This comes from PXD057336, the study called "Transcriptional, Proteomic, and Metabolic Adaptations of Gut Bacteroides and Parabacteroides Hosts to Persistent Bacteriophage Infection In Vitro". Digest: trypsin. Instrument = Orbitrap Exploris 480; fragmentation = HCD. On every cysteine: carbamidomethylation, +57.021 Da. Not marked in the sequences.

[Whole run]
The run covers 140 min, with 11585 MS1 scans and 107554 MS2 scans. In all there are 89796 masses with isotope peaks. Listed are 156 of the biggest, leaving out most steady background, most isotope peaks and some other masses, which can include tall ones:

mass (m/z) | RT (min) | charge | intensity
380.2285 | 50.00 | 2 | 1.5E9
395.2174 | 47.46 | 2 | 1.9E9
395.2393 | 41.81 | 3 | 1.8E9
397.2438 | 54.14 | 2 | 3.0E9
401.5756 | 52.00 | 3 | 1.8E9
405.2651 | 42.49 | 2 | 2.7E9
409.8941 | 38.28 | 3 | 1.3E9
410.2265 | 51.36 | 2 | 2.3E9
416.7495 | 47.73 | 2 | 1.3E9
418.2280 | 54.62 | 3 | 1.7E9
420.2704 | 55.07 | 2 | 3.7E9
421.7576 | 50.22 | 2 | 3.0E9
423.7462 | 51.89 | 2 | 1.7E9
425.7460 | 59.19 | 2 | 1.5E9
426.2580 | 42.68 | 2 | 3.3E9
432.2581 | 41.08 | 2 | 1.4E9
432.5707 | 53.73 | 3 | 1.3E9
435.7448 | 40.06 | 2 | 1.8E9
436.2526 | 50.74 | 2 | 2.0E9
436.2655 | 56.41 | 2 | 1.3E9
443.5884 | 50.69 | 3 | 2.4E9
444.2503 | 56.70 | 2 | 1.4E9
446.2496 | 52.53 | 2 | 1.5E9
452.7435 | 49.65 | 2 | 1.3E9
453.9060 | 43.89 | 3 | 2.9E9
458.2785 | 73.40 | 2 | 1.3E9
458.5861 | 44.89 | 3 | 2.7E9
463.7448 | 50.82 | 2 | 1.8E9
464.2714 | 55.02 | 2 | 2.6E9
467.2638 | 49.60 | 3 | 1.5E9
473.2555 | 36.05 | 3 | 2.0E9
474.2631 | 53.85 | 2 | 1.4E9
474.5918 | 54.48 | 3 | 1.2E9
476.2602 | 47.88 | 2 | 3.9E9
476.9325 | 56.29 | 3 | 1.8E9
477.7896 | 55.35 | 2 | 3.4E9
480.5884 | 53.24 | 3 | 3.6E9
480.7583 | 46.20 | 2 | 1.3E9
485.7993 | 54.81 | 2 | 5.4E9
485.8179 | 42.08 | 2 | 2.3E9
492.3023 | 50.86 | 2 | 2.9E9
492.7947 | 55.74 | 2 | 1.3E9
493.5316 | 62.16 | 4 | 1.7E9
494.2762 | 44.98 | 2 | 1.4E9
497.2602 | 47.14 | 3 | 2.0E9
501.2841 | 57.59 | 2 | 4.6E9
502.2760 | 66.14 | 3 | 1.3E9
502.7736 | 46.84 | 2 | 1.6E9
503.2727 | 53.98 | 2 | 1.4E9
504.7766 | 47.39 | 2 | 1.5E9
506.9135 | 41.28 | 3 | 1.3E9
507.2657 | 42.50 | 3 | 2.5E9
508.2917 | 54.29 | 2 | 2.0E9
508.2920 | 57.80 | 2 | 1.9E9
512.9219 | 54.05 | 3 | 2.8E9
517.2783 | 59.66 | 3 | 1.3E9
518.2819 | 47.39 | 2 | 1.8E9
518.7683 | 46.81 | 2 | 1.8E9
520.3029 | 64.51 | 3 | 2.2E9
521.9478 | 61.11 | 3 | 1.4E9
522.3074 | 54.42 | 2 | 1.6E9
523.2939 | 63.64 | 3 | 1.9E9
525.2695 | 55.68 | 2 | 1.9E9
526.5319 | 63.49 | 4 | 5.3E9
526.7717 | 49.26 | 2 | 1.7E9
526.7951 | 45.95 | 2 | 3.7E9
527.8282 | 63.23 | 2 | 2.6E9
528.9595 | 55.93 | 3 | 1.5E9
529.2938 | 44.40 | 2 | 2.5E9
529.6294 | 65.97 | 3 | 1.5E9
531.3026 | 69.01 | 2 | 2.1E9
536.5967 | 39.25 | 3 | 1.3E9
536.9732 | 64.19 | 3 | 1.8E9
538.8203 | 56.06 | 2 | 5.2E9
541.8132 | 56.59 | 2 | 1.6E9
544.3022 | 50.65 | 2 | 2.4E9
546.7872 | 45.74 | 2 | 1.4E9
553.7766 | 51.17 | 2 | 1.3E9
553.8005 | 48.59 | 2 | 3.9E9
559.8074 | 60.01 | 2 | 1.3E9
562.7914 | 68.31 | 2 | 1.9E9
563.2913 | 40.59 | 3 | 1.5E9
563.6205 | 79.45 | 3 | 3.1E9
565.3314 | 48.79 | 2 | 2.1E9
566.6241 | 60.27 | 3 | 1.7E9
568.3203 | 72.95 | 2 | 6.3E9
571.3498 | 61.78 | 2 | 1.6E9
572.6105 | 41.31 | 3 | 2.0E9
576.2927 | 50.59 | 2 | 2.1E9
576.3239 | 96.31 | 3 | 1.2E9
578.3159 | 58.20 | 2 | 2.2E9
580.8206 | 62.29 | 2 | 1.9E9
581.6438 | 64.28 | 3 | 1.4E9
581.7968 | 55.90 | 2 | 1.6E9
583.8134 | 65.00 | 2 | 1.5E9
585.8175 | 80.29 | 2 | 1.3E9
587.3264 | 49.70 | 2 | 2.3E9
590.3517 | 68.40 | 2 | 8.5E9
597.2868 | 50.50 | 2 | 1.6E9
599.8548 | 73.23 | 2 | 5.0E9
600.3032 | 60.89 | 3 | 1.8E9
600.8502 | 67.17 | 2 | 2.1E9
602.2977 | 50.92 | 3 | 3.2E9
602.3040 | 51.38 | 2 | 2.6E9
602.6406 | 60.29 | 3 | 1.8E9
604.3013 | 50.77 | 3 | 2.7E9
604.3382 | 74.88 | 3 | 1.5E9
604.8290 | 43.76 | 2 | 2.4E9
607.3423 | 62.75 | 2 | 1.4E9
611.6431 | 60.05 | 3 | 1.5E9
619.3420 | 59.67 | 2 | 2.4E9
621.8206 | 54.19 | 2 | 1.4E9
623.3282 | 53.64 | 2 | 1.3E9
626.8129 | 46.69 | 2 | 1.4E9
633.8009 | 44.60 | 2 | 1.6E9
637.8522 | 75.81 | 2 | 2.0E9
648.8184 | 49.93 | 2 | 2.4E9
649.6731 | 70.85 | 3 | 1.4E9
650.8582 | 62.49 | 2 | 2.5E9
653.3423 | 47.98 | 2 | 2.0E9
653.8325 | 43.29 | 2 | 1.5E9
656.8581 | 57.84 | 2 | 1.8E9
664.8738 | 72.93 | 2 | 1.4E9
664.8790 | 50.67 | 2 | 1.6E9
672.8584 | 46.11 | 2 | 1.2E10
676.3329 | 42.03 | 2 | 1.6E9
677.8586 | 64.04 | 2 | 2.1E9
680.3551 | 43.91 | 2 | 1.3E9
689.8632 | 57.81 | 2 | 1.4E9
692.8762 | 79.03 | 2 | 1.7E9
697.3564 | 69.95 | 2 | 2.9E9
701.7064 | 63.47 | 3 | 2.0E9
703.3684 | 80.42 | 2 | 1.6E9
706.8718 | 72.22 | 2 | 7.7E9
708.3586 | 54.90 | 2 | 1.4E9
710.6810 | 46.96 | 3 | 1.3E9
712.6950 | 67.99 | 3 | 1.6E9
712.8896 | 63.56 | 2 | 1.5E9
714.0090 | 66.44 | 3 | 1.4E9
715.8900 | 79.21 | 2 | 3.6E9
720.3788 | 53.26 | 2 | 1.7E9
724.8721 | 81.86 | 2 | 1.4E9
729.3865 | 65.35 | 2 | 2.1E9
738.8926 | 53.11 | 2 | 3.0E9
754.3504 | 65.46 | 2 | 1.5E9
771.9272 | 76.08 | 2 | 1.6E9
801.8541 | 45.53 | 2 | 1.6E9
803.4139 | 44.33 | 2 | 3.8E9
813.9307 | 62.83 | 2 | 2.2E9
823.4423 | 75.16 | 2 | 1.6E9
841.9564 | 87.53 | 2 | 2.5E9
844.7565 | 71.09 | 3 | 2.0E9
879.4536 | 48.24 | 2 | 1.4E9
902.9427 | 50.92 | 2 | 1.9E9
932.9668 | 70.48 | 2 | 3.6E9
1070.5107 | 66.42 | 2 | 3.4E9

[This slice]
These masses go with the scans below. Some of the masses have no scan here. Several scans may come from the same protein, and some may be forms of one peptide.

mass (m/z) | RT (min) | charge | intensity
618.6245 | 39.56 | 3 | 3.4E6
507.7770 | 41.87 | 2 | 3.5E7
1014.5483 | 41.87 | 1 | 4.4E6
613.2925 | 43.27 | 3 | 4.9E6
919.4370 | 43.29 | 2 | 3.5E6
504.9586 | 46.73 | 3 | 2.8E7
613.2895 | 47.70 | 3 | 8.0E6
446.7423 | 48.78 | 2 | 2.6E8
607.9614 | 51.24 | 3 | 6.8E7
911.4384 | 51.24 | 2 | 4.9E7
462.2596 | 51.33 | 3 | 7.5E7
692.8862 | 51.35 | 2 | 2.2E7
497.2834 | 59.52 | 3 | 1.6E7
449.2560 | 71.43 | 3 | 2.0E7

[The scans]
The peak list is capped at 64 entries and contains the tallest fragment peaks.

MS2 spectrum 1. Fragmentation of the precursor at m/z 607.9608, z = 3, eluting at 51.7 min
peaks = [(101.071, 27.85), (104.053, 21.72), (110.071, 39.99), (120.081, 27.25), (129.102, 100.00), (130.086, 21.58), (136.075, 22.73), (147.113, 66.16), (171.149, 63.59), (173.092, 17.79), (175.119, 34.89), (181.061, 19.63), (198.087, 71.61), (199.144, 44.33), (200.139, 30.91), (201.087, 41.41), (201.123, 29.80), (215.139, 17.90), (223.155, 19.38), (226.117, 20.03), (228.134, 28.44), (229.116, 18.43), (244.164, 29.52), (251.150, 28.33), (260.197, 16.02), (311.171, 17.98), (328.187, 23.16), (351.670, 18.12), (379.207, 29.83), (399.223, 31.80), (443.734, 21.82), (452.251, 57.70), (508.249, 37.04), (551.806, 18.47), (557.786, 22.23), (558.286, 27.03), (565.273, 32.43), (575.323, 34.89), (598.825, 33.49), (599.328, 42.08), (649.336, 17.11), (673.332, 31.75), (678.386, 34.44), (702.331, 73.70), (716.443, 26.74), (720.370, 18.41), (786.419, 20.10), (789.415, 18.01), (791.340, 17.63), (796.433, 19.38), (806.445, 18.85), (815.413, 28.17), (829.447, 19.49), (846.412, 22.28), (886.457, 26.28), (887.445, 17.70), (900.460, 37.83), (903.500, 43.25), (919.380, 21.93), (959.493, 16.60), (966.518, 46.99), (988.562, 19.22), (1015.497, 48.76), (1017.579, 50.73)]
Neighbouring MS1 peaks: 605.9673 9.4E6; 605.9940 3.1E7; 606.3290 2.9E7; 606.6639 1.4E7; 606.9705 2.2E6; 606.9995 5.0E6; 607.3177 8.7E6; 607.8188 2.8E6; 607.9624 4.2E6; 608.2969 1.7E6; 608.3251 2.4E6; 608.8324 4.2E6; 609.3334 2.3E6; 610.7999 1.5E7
Peptide matches: {"ASMKEEDQPQMTVSLK": 0.90}
Assignments: y1 at 147.113; y2 at 260.197; y6 at 678.386; y7 at 806.445; y8 at 903.500; y8++ at 452.251; b8 at 919.380; y1-H2O at 129.102; y1-NH3 at 130.086; y4-NH3++ at 215.139; y7-NH3 at 789.415; y8-NH3 at 886.457; y8-NH3++ at 443.734; y10-NH3++ at 565.273; Imm-Q at 101.071; Imm-M at 104.053
Likely interfering peptide: VVEAIHADFGR/2 at m/z 607.32, with y1 at 175.119; b2 at 199.144; b3 at 328.187; y3 at 379.207; b4 at 399.223; y6 at 702.331; y7 at 815.413; y9 at 1015.497

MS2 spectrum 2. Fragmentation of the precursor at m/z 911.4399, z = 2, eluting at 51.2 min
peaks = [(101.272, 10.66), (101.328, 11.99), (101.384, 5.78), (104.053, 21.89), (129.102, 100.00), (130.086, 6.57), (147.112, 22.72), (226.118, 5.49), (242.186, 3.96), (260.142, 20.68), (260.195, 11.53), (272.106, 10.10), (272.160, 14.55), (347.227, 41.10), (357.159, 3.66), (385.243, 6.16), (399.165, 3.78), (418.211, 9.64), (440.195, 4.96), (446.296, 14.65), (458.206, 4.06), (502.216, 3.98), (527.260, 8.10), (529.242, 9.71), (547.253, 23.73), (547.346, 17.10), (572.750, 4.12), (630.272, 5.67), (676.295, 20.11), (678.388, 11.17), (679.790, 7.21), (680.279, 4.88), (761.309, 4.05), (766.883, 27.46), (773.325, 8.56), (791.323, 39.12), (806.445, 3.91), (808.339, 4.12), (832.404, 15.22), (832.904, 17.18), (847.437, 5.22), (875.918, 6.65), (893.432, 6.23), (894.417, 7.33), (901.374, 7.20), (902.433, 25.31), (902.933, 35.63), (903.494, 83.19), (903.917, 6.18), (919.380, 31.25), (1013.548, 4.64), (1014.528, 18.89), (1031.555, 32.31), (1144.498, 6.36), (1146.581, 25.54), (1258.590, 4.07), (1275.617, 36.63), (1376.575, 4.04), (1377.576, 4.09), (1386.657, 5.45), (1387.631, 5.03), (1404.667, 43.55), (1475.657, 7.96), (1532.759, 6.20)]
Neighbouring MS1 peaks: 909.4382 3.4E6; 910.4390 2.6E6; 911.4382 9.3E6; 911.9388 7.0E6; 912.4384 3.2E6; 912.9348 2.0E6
Same neutral mass as scan 1, at another charge. Recurring here: that scan's b8, y1, y2, y6, y7 and y8.
Peptide matches: {"ASMKEEDQPQMTVSLK": 0.99}
Assignments: y1 at 147.112; y2 at 260.195; y3 at 347.227; y4 at 446.296; y5 at 547.346; y6 at 678.388; y7 at 806.445; y8 at 903.494; y9 at 1031.555; y10 at 1146.581; y11 at 1275.617; y12 at 1404.667; y13 at 1532.759; y13++ at 766.883; y14++ at 832.404; y15++ at 875.918; b4 at 418.211; b5 at 547.253; b6 at 676.295; b7 at 791.323; b8 at 919.380; b10 at 1144.498; b10++ at 572.750; b12 at 1376.575; b13 at 1475.657; y1-H2O at 129.102; y1-NH3 at 130.086; y2-H2O at 242.186; y9-H2O at 1013.548; y9-NH3 at 1014.528; y11-NH3 at 1258.590; y12-H2O at 1386.657; y12-NH3 at 1387.631; b3-H2O at 272.106; b5-H2O at 529.242; b8-H2O at 901.374; b12-H2O++ at 679.790; b12-NH3++ at 680.279; precursor-H2O++ at 902.433; precursor-NH3++ at 902.933; int(QP) at 226.118; int(MK) at 260.142; int(PQM) at 357.159; int(PQMT) at 458.206; int(KEED) at 502.216; Imm-M at 104.053; y14++ isotope at 832.904; b12 isotope at 1377.576

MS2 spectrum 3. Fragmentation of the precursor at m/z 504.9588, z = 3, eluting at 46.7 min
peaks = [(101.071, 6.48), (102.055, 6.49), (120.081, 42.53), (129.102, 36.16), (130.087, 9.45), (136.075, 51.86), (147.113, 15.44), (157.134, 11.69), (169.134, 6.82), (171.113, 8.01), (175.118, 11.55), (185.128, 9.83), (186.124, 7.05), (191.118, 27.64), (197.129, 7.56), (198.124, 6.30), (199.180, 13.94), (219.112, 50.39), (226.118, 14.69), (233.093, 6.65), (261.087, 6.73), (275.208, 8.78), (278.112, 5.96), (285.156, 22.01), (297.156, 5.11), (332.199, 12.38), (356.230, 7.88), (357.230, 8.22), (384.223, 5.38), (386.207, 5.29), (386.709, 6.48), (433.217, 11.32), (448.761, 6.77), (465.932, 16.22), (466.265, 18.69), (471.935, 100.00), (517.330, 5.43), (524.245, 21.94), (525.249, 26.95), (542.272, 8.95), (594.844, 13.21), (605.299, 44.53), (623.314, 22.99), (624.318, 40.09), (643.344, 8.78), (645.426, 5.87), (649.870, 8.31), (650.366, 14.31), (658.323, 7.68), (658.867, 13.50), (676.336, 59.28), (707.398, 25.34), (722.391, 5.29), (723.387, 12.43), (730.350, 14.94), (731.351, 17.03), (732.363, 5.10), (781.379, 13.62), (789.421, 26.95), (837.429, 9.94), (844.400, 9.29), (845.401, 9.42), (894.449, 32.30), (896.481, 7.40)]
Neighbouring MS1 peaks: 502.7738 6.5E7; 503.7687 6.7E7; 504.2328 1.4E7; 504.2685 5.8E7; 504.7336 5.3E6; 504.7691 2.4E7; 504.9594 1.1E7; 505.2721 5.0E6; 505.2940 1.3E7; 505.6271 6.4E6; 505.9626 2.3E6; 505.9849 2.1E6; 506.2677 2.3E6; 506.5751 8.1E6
Peptide matches: {"VPQATELEKLEKK": 0.90}
Assignments: y1 at 147.113; y2 at 275.208; y4 at 517.330; y5 at 645.426; y10++ at 594.844; y11++ at 658.867; y12++ at 707.398; y12+++ at 471.935; b2 at 197.129; y1-H2O at 129.102; y1-NH3 at 130.087; y11-H2O++ at 649.870; y11-NH3++ at 650.366; a2 at 169.134; Imm-Q at 101.071; Imm-E at 102.055
Likely interfering peptide: IGNVVGYER/2 at m/z 503.77, with b2 at 171.113; y1 at 175.118; b3 at 285.156; b4 at 384.223; y4 at 524.245; y5 at 623.314

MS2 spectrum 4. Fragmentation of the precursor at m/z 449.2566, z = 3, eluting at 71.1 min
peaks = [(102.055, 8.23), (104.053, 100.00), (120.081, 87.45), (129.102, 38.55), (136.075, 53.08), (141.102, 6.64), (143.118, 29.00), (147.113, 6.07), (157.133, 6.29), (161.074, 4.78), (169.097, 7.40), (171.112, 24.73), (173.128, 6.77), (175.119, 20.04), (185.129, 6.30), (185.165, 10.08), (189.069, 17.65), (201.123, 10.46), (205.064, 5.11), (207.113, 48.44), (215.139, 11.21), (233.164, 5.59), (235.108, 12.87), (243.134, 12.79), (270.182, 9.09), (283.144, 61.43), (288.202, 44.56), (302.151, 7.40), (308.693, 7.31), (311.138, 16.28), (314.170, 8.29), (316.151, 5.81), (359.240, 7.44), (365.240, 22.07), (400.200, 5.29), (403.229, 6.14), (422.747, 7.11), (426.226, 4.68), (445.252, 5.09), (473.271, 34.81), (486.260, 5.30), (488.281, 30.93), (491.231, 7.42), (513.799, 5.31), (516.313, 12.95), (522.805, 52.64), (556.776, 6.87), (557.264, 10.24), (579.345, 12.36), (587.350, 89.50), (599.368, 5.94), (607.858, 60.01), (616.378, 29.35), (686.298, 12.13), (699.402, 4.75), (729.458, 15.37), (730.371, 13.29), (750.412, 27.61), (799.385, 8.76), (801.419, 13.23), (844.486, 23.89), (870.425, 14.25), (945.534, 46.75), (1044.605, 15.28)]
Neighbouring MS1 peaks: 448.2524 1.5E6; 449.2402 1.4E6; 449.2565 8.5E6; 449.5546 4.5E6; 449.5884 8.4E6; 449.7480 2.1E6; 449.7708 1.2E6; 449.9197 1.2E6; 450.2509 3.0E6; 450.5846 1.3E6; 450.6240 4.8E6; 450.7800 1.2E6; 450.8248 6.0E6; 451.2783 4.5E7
Peptide matches: {"MGIVTDIKEALR": 0.99}
Assignments: y1 at 175.119; y2 at 288.202; y3 at 359.240; y4 at 488.281; y5 at 616.378; y5++ at 308.693; y6 at 729.458; y7 at 844.486; y7++ at 422.747; y8 at 945.534; y8++ at 473.271; y9 at 1044.605; y9++ at 522.805; y10++ at 579.345; y11++ at 607.858; b2 at 189.069; b3 at 302.151; y9-H2O++ at 513.799; a2 at 161.074; int(GI-CO) at 143.118; int(AL-CO) at 157.133; int(GI) at 171.112; int(VT-CO) at 173.128; int(AL) at 185.129; int(VT) at 201.123; int(GIV) at 270.182; int(EAL) at 314.170; int(VTD) at 316.151; Imm-E at 102.055; Imm-M at 104.053
Likely interfering peptide: SFLEALEMNHR/3 at m/z 449.55, with b2 at 235.108; y4 at 557.264; y5 at 686.298; y6 at 799.385; y7 at 870.425

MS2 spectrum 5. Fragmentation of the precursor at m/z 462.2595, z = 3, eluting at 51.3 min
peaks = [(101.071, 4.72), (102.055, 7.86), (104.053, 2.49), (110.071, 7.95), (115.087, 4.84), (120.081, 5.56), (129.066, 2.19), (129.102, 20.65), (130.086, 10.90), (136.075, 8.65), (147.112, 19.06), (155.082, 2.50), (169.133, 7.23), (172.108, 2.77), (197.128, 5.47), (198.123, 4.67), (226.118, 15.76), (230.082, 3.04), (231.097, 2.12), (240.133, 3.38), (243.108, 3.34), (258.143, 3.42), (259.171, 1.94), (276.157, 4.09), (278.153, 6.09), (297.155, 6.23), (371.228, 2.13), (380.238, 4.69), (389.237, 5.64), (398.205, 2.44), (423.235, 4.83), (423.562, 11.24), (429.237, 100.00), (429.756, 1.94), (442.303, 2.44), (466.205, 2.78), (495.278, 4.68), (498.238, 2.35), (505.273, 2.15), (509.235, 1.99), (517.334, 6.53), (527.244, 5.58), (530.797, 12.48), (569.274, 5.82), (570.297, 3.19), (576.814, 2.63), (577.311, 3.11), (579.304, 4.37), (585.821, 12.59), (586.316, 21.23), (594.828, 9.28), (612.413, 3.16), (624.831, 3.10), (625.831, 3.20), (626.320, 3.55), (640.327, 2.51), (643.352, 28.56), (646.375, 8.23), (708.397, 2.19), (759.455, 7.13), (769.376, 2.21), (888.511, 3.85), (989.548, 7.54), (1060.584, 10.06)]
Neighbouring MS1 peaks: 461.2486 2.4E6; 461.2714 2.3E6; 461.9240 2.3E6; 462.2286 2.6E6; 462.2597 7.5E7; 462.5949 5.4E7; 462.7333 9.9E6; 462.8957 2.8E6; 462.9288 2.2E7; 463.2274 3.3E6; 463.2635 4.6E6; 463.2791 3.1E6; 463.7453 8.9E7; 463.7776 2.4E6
Compared with scan 3, this peptide measures about 128.10 Da lighter. Shared peaks include scan 3's b2 and y1. Shifted by that mass, divided by the ion's charge: that scan's y4 to 389.237 (y3 here), y5 to 517.334 (y4 here), y10++ to 530.797 (y9++ here), y11++ to 594.828 (y10++ here), y12++ to 643.352 (y11++ here).
Peptide matches: {"VPQATELEKLEK": 0.99}
Assignments: y1 at 147.112; y2 at 276.157; y3 at 389.237; y4 at 517.334; y4++ at 259.171; y5 at 646.375; y6 at 759.455; y6++ at 380.238; y7 at 888.511; y8 at 989.548; y8++ at 495.278; y9 at 1060.584; y9++ at 530.797; y10++ at 594.828; y11++ at 643.352; y11+++ at 429.237; b2 at 197.128; b6 at 626.320; y1-H2O at 129.102; y1-NH3 at 130.086; y2-H2O at 258.143; y3-H2O at 371.228; y10-H2O++ at 585.821; y10-NH3++ at 586.316; a2 at 169.133; int(PQ-CO) at 198.123; int(PQ) at 226.118; int(TE) at 231.097; int(PQA) at 297.155; int(PQAT) at 398.205; int(PQATE) at 527.244; int(PQATEL) at 640.327; Imm-Q at 101.071; Imm-E at 102.055

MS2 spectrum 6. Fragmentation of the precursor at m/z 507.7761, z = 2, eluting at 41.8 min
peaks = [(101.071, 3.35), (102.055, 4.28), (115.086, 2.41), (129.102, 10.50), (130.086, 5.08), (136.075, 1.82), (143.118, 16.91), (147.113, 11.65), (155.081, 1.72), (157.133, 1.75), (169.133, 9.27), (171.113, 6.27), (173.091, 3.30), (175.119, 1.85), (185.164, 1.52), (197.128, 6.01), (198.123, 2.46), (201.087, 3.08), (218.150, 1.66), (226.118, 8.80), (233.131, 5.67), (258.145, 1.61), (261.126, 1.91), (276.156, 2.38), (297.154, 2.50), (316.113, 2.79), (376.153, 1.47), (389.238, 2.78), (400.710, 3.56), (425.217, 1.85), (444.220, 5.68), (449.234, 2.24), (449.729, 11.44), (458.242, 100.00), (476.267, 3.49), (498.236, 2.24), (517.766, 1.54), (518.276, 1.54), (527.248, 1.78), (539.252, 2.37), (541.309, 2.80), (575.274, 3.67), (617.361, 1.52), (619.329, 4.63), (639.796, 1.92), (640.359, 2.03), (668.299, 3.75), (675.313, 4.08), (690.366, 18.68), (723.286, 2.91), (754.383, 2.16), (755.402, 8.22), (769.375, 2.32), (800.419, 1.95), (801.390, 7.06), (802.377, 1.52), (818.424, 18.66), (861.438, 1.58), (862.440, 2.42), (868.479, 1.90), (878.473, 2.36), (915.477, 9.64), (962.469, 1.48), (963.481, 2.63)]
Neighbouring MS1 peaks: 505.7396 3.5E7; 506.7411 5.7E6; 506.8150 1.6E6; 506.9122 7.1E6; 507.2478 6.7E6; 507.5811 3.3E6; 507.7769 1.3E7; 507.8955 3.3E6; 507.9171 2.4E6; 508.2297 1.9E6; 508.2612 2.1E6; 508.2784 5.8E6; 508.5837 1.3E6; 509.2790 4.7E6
Compared with scan 5, the neutral mass is about 370.22 Da lighter. Shared peaks include that scan's b2, y1, y2 and y3. Shifted by that mass, divided by the ion's charge: that scan's y8 to 619.329 (y5 here), y9 to 690.366 (y6 here), y11++ to 458.242 (y8++ here).
Peptide matches: {"VPQATELEK": 0.99}
Assignments: y1 at 147.113; y2 at 276.156; y3 at 389.238; y4 at 518.276; y5 at 619.329; y6 at 690.366; y7 at 818.424; y8 at 915.477; y8++ at 458.242; b2 at 197.128; y1-H2O at 129.102; y1-NH3 at 130.086; y2-H2O at 258.145; y7-H2O at 800.419; y7-NH3 at 801.390; y7-H2O++ at 400.710; y8-H2O++ at 449.234; y8-NH3++ at 449.729; a2 at 169.133; int(AT-H2O) at 155.081; int(AT) at 173.091; int(PQ-CO) at 198.123; int(PQ) at 226.118; int(PQA) at 297.154; int(PQATE) at 527.248; Imm-Q at 101.071; Imm-E at 102.055

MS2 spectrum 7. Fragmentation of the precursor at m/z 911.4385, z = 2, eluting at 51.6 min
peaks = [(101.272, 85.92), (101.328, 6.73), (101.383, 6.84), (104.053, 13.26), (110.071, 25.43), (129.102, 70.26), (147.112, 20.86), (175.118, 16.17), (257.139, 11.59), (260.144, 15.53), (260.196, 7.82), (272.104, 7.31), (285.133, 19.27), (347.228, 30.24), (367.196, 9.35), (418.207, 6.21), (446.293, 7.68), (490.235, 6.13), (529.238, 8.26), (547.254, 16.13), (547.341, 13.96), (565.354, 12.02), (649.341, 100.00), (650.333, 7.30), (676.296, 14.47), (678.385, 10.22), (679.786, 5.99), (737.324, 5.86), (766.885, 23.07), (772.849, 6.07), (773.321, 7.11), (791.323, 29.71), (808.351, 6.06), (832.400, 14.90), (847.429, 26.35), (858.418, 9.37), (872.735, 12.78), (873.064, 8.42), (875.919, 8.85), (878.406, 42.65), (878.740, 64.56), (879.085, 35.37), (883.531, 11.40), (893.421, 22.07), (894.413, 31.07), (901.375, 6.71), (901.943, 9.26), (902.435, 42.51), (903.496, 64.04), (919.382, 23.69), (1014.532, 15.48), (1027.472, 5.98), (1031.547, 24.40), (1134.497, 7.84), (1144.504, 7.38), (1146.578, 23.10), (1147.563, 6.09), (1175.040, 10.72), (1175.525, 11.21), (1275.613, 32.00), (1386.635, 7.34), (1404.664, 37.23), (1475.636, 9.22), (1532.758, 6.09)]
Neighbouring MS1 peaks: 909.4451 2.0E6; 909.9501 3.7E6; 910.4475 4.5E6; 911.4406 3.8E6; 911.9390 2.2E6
The same neutral mass as scan 1, in a different charge state and at about the same time. Recurring here: that scan's b8, y1, y2, y6 and y8.
Peptide matches: {"ASMKEEDQPQMTVSLK": 0.99}
Assignments: y1 at 147.112; y2 at 260.196; y3 at 347.228; y4 at 446.293; y5 at 547.341; y6 at 678.385; y8 at 903.496; y9 at 1031.547; y10 at 1146.578; y11 at 1275.613; y12 at 1404.664; y13 at 1532.758; y13++ at 766.885; y14++ at 832.400; y15++ at 875.919; b4 at 418.207; b5 at 547.254; b6 at 676.296; b7 at 791.323; b8 at 919.382; b10 at 1144.504; b13 at 1475.636; y1-H2O at 129.102; y9-NH3 at 1014.532; y12-H2O at 1386.635; b3-H2O at 272.104; b5-H2O at 529.238; b7-H2O at 773.321; b8-H2O at 901.375; b12-H2O++ at 679.786; b14-H2O++ at 772.849; precursor-H2O++ at 902.435; int(MK) at 260.144; Imm-M at 104.053

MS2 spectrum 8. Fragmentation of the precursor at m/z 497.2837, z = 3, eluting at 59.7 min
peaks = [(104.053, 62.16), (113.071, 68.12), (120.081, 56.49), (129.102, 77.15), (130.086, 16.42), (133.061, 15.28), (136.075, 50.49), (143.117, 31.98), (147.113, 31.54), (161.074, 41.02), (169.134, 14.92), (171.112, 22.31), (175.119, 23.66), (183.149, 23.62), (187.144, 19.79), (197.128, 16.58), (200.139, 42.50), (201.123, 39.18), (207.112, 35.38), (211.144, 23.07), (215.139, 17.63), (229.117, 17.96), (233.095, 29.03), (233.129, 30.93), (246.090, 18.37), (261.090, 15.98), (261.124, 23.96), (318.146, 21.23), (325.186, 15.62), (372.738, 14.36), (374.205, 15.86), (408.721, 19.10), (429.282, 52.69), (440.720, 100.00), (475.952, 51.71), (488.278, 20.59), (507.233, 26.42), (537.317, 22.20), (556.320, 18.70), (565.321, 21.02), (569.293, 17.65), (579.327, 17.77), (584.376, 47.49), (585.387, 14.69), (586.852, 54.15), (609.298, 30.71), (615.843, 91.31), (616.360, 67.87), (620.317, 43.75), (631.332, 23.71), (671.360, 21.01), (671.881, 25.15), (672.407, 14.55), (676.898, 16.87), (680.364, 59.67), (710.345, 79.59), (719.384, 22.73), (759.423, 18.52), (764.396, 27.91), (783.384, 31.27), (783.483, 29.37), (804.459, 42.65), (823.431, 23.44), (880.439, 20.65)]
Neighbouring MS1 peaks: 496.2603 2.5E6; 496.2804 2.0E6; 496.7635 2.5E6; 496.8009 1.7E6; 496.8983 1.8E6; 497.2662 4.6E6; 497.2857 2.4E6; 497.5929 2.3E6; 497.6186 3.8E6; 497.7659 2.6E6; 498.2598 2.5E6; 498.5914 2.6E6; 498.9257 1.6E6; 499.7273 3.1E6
Peptide matches: {"M[Oxidation]GIVTDIKEALRK": 0.90}
Assignments: y1 at 147.113; y6++ at 372.738; y7++ at 429.282; y9++ at 537.317; y10++ at 586.852; b3 at 318.146; y1-H2O at 129.102; y1-NH3 at 130.086; y3-NH3++ at 200.139; b6-CH4SO at 569.293; precursor-CH4SO+++ at 475.952; Imm-M at 104.053

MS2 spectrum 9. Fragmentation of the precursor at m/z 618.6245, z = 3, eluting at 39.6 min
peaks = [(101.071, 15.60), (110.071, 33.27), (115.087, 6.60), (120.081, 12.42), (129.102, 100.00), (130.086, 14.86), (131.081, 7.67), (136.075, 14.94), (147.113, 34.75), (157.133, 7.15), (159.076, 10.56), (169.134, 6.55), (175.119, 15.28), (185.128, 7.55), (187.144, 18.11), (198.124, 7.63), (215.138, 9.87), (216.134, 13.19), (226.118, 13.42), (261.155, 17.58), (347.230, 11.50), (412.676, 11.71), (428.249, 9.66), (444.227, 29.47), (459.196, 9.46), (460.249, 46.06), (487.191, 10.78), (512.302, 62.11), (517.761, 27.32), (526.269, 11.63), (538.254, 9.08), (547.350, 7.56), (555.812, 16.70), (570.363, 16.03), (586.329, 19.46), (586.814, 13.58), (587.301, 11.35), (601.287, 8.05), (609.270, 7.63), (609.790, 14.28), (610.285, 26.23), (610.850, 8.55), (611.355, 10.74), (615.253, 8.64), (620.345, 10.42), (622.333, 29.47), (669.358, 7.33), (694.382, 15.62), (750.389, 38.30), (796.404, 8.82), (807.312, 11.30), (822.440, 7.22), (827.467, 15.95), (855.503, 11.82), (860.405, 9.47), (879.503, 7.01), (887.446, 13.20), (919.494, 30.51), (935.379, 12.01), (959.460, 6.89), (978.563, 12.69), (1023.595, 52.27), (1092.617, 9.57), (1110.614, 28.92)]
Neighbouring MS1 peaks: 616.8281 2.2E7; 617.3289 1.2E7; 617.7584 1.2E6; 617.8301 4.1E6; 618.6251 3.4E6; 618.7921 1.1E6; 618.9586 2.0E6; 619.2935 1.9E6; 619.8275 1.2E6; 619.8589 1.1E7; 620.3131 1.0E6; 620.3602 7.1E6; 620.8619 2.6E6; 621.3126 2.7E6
Against scan 2, the neutral mass is about 31.99 Da heavier. Shared peaks include that scan's y1, y3 and y5.
Peptide matches: {"ASM[Oxidation]KEEDQPQM[Oxidation]TVSLK": 0.99}
Assignments: y1 at 147.113; y3 at 347.230; y5 at 547.350; y6 at 694.382; y7 at 822.440; y8 at 919.494; y8++ at 460.249; b2 at 159.076; b7 at 807.312; b8 at 935.379; y1-H2O at 129.102; y1-NH3 at 130.086; y4-NH3++ at 215.138; y8-CH4SO++ at 428.249; a2 at 131.081; Imm-Q at 101.071

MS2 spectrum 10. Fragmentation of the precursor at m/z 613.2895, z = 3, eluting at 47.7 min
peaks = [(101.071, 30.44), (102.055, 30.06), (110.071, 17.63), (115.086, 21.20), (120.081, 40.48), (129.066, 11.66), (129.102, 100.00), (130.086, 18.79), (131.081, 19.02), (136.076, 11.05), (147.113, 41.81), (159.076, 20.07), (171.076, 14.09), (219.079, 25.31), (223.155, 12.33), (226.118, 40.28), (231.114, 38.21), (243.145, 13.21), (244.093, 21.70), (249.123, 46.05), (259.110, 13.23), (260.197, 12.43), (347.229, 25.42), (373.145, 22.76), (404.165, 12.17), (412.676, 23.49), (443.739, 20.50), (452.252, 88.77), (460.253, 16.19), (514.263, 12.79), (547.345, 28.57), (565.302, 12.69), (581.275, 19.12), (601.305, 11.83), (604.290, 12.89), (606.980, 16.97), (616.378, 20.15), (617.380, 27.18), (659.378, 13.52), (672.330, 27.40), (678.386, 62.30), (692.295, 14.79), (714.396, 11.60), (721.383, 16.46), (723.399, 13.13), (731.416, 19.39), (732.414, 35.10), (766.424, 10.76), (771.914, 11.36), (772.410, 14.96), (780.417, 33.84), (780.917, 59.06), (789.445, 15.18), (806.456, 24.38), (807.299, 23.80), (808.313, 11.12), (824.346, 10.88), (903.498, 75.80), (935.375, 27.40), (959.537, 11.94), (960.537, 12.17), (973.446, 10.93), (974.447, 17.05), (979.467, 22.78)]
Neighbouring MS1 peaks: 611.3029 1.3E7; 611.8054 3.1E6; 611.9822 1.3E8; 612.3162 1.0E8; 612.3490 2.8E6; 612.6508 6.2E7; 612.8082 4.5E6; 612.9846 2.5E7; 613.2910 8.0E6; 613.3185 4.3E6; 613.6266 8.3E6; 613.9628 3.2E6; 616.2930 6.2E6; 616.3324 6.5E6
Compared with scan 9, this peptide measures about 16.01 Da lighter. The peaks in common include scan 9's b2, b8, y1, y3 and y5. Moved by the same mass, divided by the ion's charge: that scan's y6 to 678.386, y8 to 903.498, y8++ to 452.252.
Peptide matches: {"ASM[Oxidation]KEEDQPQMTVSLK": 0.90}
Assignments: y1 at 147.113; y2 at 260.197; y3 at 347.229; y5 at 547.345; y6 at 678.386; y8 at 903.498; y8++ at 452.252; b2 at 159.076; b6 at 692.295; b7++ at 404.165; b8 at 935.375; y1-H2O at 129.102; y1-NH3 at 130.086; y8-NH3++ at 443.739; a2 at 131.081; Imm-Q at 101.071; Imm-E at 102.055

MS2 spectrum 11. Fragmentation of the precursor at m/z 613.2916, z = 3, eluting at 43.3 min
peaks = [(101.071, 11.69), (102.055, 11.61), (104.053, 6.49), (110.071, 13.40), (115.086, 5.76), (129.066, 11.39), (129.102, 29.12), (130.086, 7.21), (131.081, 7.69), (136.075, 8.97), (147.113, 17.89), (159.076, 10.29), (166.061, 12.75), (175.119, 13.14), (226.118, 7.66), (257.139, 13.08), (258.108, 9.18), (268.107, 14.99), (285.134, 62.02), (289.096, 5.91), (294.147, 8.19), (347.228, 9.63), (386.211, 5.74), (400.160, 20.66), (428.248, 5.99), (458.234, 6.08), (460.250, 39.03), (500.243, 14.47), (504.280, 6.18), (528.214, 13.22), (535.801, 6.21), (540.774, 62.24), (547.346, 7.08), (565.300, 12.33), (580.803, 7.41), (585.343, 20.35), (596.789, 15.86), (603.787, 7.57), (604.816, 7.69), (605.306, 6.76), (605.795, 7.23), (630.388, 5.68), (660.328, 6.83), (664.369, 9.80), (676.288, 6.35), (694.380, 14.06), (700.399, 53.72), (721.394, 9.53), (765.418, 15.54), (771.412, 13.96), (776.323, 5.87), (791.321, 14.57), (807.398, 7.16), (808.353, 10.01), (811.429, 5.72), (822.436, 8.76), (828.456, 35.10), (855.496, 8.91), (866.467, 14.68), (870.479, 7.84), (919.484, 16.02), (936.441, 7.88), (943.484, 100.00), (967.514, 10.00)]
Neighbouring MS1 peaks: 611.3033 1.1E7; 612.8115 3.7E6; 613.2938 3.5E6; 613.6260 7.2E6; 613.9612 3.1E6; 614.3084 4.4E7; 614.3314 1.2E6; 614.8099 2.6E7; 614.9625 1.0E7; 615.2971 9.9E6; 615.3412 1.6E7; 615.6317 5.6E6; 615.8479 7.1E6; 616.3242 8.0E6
The same precursor as scan 10, but 4 min earlier. A modification may sit on another residue here, which would move the fragments between the two sites. Shared peaks include scan 10's b2, y1, y3 and y5.
Peptide matches: {"ASMKEEDQPQM[Oxidation]TVSLK": 0.99}
Assignments: y1 at 147.113; y3 at 347.228; y5 at 547.346; y6 at 694.380; y7 at 822.436; y8 at 919.484; y8++ at 460.250; b2 at 159.076; b6 at 676.288; b7 at 791.321; y1-H2O at 129.102; y1-NH3 at 130.086; y8-CH4SO at 855.496; y8-CH4SO++ at 428.248; a2 at 131.081; Imm-Q at 101.071; Imm-E at 102.055; Imm-M at 104.053
Likely interfering peptide: AGETTTVTAVM[Oxidation]K/2 at m/z 612.81, with b2 at 129.066; b3 at 258.108; y2 at 294.147; y5 at 565.300; y6 at 664.369; y7 at 765.418; y8 at 866.467; y9 at 967.514

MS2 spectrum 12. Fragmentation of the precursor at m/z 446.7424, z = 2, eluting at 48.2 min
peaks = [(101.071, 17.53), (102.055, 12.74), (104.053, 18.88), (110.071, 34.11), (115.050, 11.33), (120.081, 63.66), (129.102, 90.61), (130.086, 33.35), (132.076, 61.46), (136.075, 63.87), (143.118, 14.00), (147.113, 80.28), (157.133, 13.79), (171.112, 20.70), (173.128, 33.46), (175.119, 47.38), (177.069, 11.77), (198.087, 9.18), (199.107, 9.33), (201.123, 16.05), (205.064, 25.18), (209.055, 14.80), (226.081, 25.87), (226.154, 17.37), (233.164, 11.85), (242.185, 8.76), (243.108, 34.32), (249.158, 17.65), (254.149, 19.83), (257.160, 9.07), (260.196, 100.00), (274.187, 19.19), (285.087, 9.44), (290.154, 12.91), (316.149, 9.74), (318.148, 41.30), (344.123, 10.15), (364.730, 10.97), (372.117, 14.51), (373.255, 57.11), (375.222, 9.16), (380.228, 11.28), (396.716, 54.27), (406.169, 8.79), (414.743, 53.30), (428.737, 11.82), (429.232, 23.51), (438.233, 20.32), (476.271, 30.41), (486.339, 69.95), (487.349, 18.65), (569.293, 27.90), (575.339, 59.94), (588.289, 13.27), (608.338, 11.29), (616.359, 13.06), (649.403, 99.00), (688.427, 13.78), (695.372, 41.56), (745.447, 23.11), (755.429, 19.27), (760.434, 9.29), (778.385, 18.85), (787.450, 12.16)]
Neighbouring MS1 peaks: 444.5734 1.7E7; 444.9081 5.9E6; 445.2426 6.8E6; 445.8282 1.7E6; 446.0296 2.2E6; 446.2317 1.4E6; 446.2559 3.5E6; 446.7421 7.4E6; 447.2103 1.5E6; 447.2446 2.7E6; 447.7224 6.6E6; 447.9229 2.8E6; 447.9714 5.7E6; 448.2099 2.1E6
Peptide matches: {"M[Oxidation]GIVTDIK": 0.99}
Assignments: y1 at 147.113; y2 at 260.196; y3 at 375.222; y4 at 476.271; y5 at 575.339; y6 at 688.427; y7 at 745.447; b2 at 205.064; b3 at 318.148; y1-H2O at 129.102; y1-NH3 at 130.086; y2-H2O at 242.185; b3-CH4SO at 254.149; b6-CH4SO at 569.293; a2 at 177.069; a3 at 290.154; precursor-CH4SO++ at 414.743; precursor-NH3++ at 438.233; int(VTD) at 316.149; int(IVTD) at 429.232; Imm-M at 104.053

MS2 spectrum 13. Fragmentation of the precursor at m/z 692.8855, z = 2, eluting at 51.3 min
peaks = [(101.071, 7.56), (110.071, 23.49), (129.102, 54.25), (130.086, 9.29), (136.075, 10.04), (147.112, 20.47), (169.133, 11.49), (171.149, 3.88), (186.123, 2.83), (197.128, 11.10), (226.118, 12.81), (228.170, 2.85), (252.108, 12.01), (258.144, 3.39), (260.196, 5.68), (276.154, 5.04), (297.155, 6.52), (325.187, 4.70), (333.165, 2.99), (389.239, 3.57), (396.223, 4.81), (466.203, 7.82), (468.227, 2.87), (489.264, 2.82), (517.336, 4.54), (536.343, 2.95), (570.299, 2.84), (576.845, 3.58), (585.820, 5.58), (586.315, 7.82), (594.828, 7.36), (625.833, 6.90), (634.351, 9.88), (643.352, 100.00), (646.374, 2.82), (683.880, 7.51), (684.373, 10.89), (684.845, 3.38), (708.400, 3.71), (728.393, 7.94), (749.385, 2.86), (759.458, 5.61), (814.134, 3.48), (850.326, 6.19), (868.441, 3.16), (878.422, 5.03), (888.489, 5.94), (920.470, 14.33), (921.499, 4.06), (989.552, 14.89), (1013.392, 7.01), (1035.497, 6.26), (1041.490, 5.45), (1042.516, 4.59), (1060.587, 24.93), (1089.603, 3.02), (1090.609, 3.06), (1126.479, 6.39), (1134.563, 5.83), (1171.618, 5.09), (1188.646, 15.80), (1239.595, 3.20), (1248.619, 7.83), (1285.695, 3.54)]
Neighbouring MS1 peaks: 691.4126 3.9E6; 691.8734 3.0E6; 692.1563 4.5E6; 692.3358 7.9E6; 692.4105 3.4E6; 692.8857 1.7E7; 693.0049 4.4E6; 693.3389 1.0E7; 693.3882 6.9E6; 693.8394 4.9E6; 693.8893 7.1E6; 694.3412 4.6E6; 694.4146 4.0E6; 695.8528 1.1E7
The same neutral mass as scan 5, in a different charge state and at about the same time. Shared peaks include that scan's y3, y4, y5, y6, y8, y9, y10++ and y11++.
Peptide matches: {"VPQATELEKLEK": 0.99}
Assignments: y1 at 147.112; y2 at 276.154; y3 at 389.239; y4 at 517.336; y5 at 646.374; y6 at 759.458; y8 at 989.552; y9 at 1060.587; y10 at 1188.646; y10++ at 594.828; y11 at 1285.695; y11++ at 643.352; b2 at 197.128; b3 at 325.187; b4 at 396.223; b8 at 868.441; y1-H2O at 129.102; y1-NH3 at 130.086; y2-H2O at 258.144; y10-NH3 at 1171.618; y10-H2O++ at 585.820; y10-NH3++ at 586.315; y11-H2O++ at 634.351; a2 at 169.133; precursor-H2O++ at 683.880; precursor-NH3++ at 684.373; int(PQ) at 226.118; int(PQA) at 297.155; Imm-Q at 101.071
Likely interfering peptide: HNVDPDGDYLIK/2 at m/z 693.33, with b2 at 252.108; y2 at 260.196; b4 at 466.203; y4 at 536.343; b8 at 850.326; y8 at 920.470; b9 at 1013.392; y9 at 1035.497; b10 at 1126.479; y10 at 1134.563

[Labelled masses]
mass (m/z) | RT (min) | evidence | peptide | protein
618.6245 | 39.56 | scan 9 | ASM[Oxidation]KEEDQPQM[Oxidation]TVSLK | Biopolymer transporter ExbD (A0A139KNY0)
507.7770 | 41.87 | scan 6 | VPQATELEK | Biopolymer transporter ExbD (A0A139KNY0)
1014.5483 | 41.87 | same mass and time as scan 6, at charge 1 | VPQATELEK | Biopolymer transporter ExbD (A0A139KNY0)
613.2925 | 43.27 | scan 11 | ASMKEEDQPQM[Oxidation]TVSLK | Biopolymer transporter ExbD (A0A139KNY0)
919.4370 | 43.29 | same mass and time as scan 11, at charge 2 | ASMKEEDQPQM[Oxidation]TVSLK | Biopolymer transporter ExbD (A0A139KNY0)
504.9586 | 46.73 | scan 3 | VPQATELEKLEKK | Biopolymer transporter ExbD (A0A139KNY0)
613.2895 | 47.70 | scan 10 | ASM[Oxidation]KEEDQPQMTVSLK | Biopolymer transporter ExbD (A0A139KNY0)
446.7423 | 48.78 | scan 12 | M[Oxidation]GIVTDIK | Biopolymer transporter ExbD (A0A139KNY0)
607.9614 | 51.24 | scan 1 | ASMKEEDQPQMTVSLK | Biopolymer transporter ExbD (A0A139KNY0)
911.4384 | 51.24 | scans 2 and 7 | ASMKEEDQPQMTVSLK | Biopolymer transporter ExbD (A0A139KNY0)
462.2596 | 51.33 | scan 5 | VPQATELEKLEK | Biopolymer transporter ExbD (A0A139KNY0)
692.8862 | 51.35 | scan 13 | VPQATELEKLEK | Biopolymer transporter ExbD (A0A139KNY0)
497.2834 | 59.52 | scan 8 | M[Oxidation]GIVTDIKEALRK | Biopolymer transporter ExbD (A0A139KNY0)
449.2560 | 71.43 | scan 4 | MGIVTDIKEALR | Biopolymer transporter ExbD (A0A139KNY0)

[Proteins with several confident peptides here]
- Scans 1, 2, 3, 4, 5, 6, 7, 8, 9, 10, 11, 12 and 13: 7 peptides of Biopolymer transporter ExbD (DW712_06355, A0A139KNY0, Bacteroides intestinalis). These scans cover residues 48-60, 106-121 and 128-140 of its 154 residues.